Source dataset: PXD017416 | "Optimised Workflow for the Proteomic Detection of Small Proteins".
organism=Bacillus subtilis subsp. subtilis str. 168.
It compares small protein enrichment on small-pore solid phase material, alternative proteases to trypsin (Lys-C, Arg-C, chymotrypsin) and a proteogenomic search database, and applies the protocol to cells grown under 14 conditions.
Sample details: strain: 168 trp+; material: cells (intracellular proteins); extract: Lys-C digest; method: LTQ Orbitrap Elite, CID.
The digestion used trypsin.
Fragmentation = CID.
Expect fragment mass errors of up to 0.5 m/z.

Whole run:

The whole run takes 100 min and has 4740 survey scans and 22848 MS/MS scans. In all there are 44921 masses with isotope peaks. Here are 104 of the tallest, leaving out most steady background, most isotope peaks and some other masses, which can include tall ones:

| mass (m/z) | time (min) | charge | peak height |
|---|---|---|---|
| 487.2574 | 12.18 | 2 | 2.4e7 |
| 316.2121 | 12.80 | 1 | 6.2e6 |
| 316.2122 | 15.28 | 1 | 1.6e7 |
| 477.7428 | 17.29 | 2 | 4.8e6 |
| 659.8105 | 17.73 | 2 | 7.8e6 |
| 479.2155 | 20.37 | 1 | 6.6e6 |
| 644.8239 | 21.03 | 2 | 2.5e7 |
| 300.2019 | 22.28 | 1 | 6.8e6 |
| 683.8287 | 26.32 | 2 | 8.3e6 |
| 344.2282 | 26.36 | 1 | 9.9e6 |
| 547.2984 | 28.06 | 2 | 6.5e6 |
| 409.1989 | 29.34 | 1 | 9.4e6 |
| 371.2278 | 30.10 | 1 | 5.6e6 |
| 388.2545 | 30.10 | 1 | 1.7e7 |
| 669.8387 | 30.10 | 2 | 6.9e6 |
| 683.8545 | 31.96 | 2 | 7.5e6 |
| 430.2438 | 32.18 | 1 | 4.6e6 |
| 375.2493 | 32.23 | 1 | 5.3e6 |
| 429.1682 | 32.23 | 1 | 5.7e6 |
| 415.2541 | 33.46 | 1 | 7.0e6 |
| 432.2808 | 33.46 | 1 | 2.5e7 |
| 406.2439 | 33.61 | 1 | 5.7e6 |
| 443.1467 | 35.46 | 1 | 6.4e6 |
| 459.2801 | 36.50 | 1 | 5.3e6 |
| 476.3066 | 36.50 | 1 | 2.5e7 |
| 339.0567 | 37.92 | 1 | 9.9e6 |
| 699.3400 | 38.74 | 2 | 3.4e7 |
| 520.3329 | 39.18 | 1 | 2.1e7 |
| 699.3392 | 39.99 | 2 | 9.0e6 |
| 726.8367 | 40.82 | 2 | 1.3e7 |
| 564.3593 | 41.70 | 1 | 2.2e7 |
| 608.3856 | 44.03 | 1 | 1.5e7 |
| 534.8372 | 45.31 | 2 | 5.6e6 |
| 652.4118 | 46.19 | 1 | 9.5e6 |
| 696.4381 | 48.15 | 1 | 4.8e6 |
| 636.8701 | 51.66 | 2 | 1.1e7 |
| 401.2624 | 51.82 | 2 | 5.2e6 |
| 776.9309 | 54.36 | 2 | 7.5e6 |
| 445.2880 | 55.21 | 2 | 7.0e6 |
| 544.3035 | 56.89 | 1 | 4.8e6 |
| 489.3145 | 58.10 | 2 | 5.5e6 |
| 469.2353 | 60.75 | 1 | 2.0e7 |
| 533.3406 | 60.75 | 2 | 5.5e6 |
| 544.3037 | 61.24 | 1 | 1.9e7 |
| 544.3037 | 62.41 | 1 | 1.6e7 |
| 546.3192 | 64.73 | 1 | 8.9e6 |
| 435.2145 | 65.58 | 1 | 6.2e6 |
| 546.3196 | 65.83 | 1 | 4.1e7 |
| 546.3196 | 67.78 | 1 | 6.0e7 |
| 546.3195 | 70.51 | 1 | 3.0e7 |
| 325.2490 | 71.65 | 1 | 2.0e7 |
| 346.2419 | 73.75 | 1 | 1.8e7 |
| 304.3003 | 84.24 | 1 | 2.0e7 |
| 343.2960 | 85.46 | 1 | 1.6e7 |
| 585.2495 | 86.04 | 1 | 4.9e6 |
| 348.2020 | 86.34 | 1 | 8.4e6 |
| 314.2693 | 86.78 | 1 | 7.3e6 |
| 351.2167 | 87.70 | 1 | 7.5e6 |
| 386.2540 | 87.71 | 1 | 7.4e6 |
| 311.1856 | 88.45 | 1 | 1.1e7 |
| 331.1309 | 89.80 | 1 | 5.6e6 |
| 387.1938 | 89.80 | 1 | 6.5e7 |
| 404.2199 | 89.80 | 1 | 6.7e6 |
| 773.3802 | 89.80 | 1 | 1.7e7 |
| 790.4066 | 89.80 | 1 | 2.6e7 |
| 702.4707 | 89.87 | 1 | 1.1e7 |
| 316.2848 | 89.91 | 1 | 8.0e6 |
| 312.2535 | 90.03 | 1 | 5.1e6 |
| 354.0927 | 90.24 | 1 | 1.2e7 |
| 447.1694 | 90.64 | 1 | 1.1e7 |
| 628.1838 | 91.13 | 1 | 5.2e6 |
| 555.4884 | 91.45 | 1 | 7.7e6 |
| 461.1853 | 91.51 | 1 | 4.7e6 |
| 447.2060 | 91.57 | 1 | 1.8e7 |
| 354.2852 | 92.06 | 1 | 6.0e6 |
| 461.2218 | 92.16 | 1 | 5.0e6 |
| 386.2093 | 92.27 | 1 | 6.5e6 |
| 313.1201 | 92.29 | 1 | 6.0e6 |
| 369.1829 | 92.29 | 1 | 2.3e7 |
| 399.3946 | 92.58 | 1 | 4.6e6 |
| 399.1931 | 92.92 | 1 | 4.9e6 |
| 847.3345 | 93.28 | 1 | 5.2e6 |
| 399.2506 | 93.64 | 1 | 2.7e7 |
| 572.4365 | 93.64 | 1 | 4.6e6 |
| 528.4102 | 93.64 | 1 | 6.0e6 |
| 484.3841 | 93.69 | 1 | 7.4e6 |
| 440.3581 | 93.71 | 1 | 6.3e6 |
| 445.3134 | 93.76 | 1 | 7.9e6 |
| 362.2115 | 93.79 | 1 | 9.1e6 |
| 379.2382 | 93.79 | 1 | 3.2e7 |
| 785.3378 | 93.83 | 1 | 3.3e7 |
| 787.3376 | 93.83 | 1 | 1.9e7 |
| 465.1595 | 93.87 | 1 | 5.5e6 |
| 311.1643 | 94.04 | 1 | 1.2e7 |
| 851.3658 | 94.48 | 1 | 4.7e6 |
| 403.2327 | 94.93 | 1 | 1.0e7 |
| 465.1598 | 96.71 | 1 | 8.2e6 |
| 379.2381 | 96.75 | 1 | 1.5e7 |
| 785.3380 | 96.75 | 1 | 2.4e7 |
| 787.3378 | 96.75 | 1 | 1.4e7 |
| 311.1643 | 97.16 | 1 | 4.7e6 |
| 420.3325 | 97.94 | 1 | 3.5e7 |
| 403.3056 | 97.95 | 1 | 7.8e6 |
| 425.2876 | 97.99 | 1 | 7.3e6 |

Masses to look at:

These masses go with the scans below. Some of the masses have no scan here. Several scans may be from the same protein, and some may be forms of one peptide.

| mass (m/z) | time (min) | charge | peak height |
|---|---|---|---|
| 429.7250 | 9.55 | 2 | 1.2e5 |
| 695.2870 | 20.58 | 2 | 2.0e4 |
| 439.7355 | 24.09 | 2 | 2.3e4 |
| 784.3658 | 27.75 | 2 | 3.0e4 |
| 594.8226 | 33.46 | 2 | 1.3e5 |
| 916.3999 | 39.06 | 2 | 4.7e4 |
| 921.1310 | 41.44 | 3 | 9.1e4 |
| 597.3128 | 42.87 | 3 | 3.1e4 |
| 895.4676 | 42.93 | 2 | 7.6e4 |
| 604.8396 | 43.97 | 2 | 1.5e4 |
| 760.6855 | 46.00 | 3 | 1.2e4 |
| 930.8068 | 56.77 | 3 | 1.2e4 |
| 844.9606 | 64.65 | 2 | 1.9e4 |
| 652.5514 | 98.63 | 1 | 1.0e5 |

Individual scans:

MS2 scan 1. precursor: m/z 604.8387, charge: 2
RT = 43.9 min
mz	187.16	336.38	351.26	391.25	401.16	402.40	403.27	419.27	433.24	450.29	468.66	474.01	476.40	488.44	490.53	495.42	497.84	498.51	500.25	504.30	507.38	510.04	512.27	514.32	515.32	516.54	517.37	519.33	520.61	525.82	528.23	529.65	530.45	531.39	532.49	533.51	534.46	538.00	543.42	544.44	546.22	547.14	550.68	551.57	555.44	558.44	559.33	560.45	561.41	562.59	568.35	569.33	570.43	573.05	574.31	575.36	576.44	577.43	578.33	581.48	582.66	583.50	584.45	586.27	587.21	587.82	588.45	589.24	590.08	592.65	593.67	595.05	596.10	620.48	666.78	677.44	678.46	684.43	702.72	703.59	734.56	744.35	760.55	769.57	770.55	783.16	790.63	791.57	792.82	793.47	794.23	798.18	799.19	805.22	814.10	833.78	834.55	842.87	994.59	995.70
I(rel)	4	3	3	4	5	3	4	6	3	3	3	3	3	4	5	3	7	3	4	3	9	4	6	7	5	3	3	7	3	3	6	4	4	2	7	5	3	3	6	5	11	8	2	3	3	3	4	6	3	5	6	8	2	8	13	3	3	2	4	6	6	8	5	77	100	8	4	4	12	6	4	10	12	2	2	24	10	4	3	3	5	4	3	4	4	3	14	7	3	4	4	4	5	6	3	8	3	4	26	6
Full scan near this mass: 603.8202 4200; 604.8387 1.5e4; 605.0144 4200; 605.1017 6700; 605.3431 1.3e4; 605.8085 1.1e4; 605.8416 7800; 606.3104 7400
Peak labels: 351.26 y3, 419.27 b4, 450.29 y4, 507.38 y5, 514.32 b5-H2O, 532.49 b5, 596.10 precursor-H2O²⁺, 620.48 y6, 677.44 y7, 678.46 y7 iso1, 790.63 y8, 791.57 y8 iso1, 994.59 y10, 995.70 y10 iso1
Peptide: TIGFIGLGVM(ox)GK [99%]
Source protein: Uncharacterized oxidoreductase YkwC (ykwC, O34948)

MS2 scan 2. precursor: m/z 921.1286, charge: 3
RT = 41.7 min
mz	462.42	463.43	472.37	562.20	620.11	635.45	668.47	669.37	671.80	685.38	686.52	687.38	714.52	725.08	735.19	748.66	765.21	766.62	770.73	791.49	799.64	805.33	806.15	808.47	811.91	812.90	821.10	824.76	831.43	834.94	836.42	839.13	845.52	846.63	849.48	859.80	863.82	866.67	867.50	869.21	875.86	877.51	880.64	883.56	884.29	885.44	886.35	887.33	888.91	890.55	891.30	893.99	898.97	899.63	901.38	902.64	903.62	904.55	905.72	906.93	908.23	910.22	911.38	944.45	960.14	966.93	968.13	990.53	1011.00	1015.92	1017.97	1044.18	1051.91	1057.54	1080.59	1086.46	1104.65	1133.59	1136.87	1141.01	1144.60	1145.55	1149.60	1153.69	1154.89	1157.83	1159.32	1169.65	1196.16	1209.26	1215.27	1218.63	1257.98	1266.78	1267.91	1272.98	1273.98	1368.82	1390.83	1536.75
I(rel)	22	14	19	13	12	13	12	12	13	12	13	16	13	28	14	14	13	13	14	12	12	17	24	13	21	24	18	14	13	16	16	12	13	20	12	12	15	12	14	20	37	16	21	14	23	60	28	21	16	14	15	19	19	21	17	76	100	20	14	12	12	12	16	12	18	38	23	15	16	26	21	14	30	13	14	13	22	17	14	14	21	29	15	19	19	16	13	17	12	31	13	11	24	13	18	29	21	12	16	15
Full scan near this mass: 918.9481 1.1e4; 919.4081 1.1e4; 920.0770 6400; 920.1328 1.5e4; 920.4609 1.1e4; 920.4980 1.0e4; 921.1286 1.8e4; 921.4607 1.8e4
Peak labels: nothing assigned
Peptide: not identified

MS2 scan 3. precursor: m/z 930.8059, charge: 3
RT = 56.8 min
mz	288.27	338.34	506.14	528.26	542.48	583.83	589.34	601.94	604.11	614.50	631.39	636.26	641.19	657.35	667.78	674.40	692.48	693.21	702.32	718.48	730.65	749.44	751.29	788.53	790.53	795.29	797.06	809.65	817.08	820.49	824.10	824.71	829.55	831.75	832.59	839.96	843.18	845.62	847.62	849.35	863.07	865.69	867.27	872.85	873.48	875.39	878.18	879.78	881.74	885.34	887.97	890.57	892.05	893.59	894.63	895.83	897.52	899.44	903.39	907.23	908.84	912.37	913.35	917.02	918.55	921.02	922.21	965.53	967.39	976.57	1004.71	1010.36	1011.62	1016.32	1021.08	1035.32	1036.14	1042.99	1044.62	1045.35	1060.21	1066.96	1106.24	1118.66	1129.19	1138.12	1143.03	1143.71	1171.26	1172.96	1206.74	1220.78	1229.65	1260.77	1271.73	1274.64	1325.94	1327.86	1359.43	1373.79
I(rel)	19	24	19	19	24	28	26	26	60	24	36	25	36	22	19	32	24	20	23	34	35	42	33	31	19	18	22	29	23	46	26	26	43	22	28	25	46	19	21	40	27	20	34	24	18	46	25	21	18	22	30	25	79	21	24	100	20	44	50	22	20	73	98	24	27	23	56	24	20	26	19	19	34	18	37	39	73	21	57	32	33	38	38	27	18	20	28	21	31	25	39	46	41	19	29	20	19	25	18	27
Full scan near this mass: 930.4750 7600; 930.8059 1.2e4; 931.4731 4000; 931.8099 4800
Peak labels: 631.39 b6, 636.26 y6, 693.21 b15²⁺, 702.32 b7, 749.44 y7, 788.53 y16²⁺, 820.49 y8, 903.39 y19²⁺, 1021.08 b22²⁺, 1044.62 y22²⁺, 1206.74 y12, 1327.86 b14
Peptide: ALFALDAPVSGGDIGAQN(deam)GTLAIM(ox)VGGEK selected as M+1 [85%]
Source protein: Uncharacterized oxidoreductase YkwC (ykwC, O34948)

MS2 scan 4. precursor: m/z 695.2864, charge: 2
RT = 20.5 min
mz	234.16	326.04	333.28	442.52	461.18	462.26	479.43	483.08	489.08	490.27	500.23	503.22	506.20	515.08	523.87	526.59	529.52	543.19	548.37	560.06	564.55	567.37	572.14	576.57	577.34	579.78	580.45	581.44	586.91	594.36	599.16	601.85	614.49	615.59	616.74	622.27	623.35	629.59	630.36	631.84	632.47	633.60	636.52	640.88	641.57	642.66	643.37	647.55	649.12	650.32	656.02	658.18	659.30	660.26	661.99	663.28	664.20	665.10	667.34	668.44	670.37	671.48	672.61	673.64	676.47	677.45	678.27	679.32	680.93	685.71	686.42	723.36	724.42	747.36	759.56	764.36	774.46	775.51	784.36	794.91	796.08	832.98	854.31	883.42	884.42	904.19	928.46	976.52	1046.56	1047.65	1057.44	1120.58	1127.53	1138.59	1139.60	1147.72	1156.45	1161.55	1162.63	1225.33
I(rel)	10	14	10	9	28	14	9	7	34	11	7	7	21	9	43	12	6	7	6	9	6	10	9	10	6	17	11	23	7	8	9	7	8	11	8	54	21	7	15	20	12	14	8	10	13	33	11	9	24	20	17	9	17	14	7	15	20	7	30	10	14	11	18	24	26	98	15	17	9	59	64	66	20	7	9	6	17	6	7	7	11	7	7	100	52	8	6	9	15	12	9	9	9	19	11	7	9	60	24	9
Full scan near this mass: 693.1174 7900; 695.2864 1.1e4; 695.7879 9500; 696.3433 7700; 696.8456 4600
Peak labels: 234.16 y2, 333.28 y3, 462.26 y4, 523.87 y8²⁺, 581.44 y9²⁺, 622.27 y5, 623.35 y5 iso1, 667.34 b5, 668.44 b5 iso1, 686.42 precursor-H2O²⁺, 723.36 y6, 724.42 y6 iso1, 883.42 y7, 884.42 y7 iso1, 928.46 b7, 1046.56 y8, 1047.65 y8 iso1, 1057.44 b8, 1156.45 b9, 1161.55 y9, 1162.63 y9 iso1
Peptide: EVDYC(cam)TC(cam)EVSK [99%]
Source protein: Uncharacterized protein (yzzN, A0A2K4Z9K2)

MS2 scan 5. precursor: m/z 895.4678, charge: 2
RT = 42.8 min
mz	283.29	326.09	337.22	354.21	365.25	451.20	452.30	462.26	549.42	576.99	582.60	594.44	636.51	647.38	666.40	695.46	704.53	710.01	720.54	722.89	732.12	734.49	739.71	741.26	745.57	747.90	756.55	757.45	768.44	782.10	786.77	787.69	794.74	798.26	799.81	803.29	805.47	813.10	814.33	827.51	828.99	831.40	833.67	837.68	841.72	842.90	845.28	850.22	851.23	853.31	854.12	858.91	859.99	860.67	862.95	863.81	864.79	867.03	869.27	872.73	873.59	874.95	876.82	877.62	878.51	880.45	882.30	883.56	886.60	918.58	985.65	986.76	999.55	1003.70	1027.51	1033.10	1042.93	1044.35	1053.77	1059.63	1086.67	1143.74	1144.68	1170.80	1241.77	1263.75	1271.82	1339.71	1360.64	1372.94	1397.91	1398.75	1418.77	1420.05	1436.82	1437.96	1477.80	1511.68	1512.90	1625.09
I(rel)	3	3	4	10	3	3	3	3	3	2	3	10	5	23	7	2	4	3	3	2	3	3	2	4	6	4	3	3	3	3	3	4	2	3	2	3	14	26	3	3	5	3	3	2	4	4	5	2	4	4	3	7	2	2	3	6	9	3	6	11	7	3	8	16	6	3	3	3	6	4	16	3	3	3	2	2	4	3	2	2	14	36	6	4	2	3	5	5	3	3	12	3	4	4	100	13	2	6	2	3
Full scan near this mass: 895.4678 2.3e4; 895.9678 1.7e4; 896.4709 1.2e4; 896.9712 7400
Peak labels: 283.29 b3, 337.22 b4-NH3, 354.21 b4, 451.20 b5, 549.42 y5, 647.38 b7, 704.53 b8, 805.47 y8, 872.73 b10, 873.59 b10 iso1, 918.58 y9, 985.65 b11, 986.76 b11 iso1, 1086.67 y11, 1143.74 y12, 1144.68 y12 iso1, 1170.80 b13, 1241.77 b14, 1339.71 y14, 1397.91 b16, 1398.75 b16 iso1, 1436.82 y15, 1437.96 y15 iso1, 1625.09 b18
Peptide: ANPAPPVGPALGQAGVNIM(ox) [99%]
Source protein: Large ribosomal subunit protein uL11 (rplK, Q06796)

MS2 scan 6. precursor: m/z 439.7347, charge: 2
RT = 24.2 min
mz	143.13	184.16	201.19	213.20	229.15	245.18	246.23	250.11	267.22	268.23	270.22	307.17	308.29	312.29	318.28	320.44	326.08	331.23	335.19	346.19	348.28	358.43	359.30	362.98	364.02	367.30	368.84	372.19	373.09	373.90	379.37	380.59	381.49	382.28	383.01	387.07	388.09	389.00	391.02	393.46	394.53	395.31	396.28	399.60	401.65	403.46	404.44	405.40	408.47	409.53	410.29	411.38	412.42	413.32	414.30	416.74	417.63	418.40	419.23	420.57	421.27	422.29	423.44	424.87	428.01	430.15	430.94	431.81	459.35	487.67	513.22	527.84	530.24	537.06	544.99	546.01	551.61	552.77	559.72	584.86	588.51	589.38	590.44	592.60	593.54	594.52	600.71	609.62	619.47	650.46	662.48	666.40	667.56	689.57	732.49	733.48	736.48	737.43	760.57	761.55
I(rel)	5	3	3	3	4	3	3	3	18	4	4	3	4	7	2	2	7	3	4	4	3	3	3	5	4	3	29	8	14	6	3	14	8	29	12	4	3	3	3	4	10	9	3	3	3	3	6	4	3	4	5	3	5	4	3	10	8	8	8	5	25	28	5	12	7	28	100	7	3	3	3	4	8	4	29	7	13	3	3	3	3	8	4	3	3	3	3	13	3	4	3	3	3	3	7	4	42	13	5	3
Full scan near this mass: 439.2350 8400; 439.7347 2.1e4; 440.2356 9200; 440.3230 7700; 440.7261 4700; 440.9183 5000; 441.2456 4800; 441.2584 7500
Peak labels: 143.13 b2, 331.23 y3, 368.84 y6²⁺, 419.23 b4, 430.94 precursor-H2O²⁺, 530.24 b5-H2O, 589.38 y5, 590.44 y5 iso1, 732.49 b7, 733.48 b7 iso1, 736.48 y6, 737.43 y6 iso1
Peptide: AAFEEAIK [80%]
Source protein: Uncharacterized protein YwbO (ywbO, P39598), if the peptide is right

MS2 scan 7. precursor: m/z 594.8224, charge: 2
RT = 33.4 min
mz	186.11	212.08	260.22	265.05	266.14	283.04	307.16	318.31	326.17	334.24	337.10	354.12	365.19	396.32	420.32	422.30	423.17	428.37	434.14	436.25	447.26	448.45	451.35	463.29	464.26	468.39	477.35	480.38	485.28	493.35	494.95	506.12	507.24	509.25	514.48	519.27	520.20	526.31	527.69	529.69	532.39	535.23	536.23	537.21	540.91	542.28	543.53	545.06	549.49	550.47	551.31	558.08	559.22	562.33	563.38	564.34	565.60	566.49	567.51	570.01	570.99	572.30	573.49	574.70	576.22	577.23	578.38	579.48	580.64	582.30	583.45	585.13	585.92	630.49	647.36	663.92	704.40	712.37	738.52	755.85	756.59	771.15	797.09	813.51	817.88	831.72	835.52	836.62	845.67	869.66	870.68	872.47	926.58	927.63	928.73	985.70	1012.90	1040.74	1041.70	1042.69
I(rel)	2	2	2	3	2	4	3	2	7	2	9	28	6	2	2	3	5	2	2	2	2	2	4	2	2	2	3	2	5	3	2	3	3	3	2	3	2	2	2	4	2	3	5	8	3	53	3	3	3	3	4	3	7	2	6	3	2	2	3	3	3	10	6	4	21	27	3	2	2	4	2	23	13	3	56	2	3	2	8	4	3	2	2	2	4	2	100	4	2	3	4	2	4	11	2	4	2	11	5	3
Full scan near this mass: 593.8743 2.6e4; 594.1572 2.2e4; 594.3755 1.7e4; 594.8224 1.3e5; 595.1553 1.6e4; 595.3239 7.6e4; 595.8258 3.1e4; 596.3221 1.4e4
Compared with scan 5, this peptide measures about 601.29 Da lighter. Recurring here: that scan's b4, b5, b7 and b8. Shifted by that mass: that scan's y11 to 485.28 (y5 here), y12 to 542.28 (y6 here), y14 to 738.52 (y8 here), y15 to 835.52 (y9 here).
Peak labels: 265.05 b3-H2O, 326.17 a4, 337.10 b4-NH3, 354.12 b4, 423.17 a5, 451.35 b5, 485.28 y5, 542.28 y6, 647.36 b7, 704.40 b8, 738.52 y8, 835.52 y9, 836.62 y9 iso1
Peptide: ANPAPPVGPALGQ [99%]
Source protein: Large ribosomal subunit protein uL11 (rplK, Q06796)

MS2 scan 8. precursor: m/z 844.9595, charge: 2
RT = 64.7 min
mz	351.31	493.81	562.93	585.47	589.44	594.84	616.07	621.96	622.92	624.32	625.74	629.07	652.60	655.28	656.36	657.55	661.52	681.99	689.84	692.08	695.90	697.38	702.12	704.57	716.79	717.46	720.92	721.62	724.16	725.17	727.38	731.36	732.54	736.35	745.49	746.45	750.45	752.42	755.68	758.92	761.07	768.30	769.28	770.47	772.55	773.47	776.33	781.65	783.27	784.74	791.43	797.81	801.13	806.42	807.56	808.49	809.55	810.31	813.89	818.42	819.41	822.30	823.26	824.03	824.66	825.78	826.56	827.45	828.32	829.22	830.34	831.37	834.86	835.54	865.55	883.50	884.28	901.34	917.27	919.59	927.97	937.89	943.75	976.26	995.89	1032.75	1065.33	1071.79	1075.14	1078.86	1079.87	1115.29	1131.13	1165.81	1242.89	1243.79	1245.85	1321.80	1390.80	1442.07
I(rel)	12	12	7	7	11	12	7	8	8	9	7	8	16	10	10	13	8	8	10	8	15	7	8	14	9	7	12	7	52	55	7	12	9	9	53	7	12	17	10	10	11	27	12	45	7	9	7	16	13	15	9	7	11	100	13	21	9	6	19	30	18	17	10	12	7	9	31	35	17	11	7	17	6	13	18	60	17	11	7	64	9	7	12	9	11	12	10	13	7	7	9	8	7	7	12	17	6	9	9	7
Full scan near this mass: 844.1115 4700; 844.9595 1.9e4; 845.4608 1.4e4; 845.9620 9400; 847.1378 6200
Peak labels: 752.42 b8-H2O, 770.47 b8, 806.42 y7, 807.56 y7 iso1, 865.55 b9-H2O, 883.50 b9, 919.59 y8, 1032.75 y9, 1321.80 b13, 1390.80 b14-H2O
Peptide: TADQAGLIIPVEISVY [85%]
Source protein: Large ribosomal subunit protein uL11 (rplK, Q06796)

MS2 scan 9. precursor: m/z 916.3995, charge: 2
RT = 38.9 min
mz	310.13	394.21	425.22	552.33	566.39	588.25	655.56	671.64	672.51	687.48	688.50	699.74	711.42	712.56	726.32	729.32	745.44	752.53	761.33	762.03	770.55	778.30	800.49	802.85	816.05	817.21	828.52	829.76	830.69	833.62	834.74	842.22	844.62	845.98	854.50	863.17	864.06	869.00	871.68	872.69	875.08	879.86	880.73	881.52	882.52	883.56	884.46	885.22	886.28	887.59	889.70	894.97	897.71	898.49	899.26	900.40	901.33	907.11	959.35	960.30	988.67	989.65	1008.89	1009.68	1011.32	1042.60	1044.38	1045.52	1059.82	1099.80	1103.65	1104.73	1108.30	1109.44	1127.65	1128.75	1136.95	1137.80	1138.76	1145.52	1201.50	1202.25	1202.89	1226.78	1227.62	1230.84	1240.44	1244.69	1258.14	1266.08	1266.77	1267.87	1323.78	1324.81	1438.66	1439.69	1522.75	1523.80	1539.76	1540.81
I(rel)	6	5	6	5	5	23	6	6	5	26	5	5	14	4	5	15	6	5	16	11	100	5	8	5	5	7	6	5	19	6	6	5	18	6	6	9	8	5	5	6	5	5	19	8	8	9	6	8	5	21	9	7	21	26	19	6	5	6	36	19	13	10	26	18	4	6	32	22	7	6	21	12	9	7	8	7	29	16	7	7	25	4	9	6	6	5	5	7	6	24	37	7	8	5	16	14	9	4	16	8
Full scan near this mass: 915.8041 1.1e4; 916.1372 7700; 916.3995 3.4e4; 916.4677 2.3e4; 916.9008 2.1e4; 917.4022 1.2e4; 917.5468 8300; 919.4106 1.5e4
Peak labels: 310.13 y2, 394.21 b3, 425.22 y3, 566.39 b5, 588.25 y4, 687.48 y5, 688.50 y5 iso1, 711.42 b6-H2O, 729.32 b6, 770.55 y13²⁺, 800.49 y6, 844.62 b7, 887.59 y7, 988.67 y8, 989.65 y8 iso1, 1103.65 y9, 1104.73 y9 iso1, 1127.65 b10-H2O, 1128.75 b10-H2O iso1, 1145.52 b10, 1226.78 b11-H2O, 1244.69 b11, 1266.77 y10, 1267.87 y10 iso1, 1323.78 y11, 1324.81 y11 iso1, 1438.66 y12, 1439.69 y12 iso1, 1522.75 b13, 1523.80 b13 iso1, 1539.76 y13, 1540.81 y13 iso1
Peptide: YETN(deam)GYDTSIVYDYK [95%]
Source protein: Uncharacterized protein YoyH (yoyH, C0H437)

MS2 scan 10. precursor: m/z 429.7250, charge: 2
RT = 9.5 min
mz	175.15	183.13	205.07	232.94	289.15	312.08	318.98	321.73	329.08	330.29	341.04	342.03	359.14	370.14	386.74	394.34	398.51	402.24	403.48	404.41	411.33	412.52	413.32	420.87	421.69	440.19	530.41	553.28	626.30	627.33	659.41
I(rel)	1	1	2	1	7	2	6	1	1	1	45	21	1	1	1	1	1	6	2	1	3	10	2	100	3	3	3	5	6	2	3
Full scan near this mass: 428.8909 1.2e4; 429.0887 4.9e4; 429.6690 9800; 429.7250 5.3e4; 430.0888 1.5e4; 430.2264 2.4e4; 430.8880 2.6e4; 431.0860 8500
Peak labels: 175.15 y1, 289.15 y2, 312.08 b3-NH3, 402.24 y3, 420.87 precursor-H2O²⁺, 440.19 b4-NH3, 530.41 y4, 553.28 b5-NH3, 659.41 y5
Peptide: QAEQLNR [98%]
Source protein: Uncharacterized protein YtxH (ytxH, P40780)

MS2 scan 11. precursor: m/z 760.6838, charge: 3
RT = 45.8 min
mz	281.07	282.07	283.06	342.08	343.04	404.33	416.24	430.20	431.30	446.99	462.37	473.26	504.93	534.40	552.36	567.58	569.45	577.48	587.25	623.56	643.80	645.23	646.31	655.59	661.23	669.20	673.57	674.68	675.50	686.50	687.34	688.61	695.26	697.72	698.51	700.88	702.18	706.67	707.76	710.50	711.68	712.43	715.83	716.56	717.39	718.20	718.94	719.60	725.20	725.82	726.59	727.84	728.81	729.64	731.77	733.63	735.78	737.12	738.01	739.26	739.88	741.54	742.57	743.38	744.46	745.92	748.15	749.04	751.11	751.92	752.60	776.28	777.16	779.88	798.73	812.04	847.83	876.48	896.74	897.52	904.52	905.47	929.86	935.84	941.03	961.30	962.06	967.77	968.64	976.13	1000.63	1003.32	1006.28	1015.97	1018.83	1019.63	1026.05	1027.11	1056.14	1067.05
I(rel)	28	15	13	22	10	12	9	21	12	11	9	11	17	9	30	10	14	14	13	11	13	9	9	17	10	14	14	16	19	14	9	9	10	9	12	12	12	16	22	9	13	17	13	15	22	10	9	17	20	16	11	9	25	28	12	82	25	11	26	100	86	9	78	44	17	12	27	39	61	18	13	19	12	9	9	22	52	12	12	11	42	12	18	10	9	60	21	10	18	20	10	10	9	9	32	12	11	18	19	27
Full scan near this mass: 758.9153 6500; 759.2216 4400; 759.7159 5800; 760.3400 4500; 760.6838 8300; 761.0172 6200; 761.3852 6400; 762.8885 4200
Peak labels: 404.33 y4, 473.26 b4, 569.45 y10²⁺, 587.25 b5, 718.94 y13²⁺, 742.57 b14-H2O²⁺, 751.11 b14²⁺, 812.04 y15²⁺, 847.83 y16²⁺, 904.52 y17²⁺, 961.30 y18²⁺, 1018.83 y19²⁺, 1067.05 y20²⁺
Peptide: M(ox)PDLNAADVEAAMRM(ox)VEGTAR [60%]; or M(ox)PDLNAADVEAAM(ox)RMVEGTAR [35%]
The site of the modification is ambiguous.
Source protein: Large ribosomal subunit protein uL11 (rplK, Q06796)

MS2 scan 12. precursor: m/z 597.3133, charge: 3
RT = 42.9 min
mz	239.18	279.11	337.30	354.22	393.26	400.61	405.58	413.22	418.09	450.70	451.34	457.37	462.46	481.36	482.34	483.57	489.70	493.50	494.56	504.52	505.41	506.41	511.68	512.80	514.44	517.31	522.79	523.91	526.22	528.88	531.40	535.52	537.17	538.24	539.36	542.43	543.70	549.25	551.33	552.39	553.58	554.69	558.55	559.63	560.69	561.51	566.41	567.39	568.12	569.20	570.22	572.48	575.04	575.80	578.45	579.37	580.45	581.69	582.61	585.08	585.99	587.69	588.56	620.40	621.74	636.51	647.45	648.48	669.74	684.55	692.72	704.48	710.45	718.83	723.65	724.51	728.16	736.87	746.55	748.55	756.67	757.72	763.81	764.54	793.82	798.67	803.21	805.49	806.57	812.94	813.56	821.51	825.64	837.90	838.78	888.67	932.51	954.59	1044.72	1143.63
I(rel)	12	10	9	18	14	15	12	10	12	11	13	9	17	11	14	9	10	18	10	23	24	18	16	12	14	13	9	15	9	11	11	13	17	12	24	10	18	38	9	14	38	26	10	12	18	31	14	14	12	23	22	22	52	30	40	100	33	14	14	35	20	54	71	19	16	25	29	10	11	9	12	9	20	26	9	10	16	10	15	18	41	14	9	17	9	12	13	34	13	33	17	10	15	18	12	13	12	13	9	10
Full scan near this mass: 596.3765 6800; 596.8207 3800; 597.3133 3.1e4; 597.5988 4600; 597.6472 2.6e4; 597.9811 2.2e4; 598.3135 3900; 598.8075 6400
Same neutral mass as scan 5, in a different charge state and at about the same time. Recurring here: that scan's b4, b5, b7, b8, y5, y8 and y12.
Peak labels: 279.11 y2, 354.22 b4, 393.26 y3, 451.34 b5, 493.50 b11²⁺, 549.25 y5, 620.40 y6, 647.45 b7, 648.48 b7 iso1, 704.48 b8, 748.55 y7, 756.67 b17²⁺, 805.49 y8, 806.57 y8 iso1, 812.94 b18²⁺, 1143.63 y12
Peptide: ANPAPPVGPALGQAGVNIM(ox) [90%]
Source protein: Large ribosomal subunit protein uL11 (rplK, Q06796)

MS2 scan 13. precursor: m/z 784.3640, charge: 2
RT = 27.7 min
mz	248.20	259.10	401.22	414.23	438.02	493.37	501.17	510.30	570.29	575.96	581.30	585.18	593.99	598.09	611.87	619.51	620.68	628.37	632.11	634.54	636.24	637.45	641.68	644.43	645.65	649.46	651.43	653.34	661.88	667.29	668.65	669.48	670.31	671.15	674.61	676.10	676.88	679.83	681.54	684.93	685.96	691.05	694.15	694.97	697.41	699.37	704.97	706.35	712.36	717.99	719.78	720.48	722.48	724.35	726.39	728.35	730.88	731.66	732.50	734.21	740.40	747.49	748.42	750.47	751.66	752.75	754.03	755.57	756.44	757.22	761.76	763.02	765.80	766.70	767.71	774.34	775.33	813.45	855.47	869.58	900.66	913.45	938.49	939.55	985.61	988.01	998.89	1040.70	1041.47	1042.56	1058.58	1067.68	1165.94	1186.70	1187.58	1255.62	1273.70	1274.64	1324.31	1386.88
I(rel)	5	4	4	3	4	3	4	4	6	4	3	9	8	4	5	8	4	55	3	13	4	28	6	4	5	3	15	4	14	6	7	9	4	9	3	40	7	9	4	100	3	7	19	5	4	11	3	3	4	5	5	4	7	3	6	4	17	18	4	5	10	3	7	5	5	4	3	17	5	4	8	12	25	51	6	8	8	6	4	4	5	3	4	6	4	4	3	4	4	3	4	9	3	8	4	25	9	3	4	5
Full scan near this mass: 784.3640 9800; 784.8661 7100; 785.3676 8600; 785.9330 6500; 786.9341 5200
Peak labels: 493.37 y4-NH3, 510.30 y4, 570.29 b6, 651.43 y6-NH3, 681.54 b7-H2O, 699.37 b7, 755.57 y7, 756.44 y7 iso1, 813.45 b8, 869.58 y8, 900.66 b9, 939.55 b10-H2O, 1040.70 b11-H2O, 1058.58 b11, 1186.70 b12, 1187.58 b12 iso1, 1255.62 b13-H2O, 1273.70 b13, 1274.64 b13 iso1, 1386.88 b14
Peptide: LAAQGEENSGTQSIY [90%]
Source protein: Uncharacterized oxidoreductase YkwC (ykwC, O34948)

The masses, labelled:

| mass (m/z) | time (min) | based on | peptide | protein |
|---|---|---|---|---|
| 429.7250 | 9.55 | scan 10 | QAEQLNR | ytxH |
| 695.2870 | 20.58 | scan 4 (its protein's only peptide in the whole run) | EVDYC(cam)TC(cam)EVSK | yzzN (rests on one peptide) |
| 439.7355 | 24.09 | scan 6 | AAFEEAIK (uncertain) | ywbO, if the peptide is right |
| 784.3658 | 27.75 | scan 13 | LAAQGEENSGTQSIY | ykwC |
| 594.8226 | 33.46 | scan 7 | ANPAPPVGPALGQ | rplK |
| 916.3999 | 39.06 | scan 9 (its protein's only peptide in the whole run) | YETN(deam)GYDTSIVYDYK | yoyH (rests on one peptide) |
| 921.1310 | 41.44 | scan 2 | no label | - |
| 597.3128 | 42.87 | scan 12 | ANPAPPVGPALGQAGVNIM(ox) | rplK |
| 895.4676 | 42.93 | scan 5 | ANPAPPVGPALGQAGVNIM(ox) | rplK |
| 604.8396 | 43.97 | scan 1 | TIGFIGLGVM(ox)GK | ykwC |
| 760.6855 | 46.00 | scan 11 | M(ox)PDLNAADVEAAMRM(ox)VEGTAR (site uncertain) | rplK |
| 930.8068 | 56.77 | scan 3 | ALFALDAPVSGGDIGAQN(deam)GTLAIM(ox)VGGEK selected as M+1 | ykwC |
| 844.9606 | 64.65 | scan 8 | TADQAGLIIPVEISVY | rplK |
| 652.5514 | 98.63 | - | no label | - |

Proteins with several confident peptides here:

- Scans 1, 3 and 13: 3 peptides of Uncharacterized oxidoreductase YkwC (ykwC, O34948). These scans cover residues 4-15, 114-142 and 269-283 of its 288 residues.
- Scans 5, 7, 8, 11 and 12: 4 peptides of Large ribosomal subunit protein uL11 (rplK, Q06796). These scans cover residues 18-36, 46-61 and 113-133 of its 141 residues.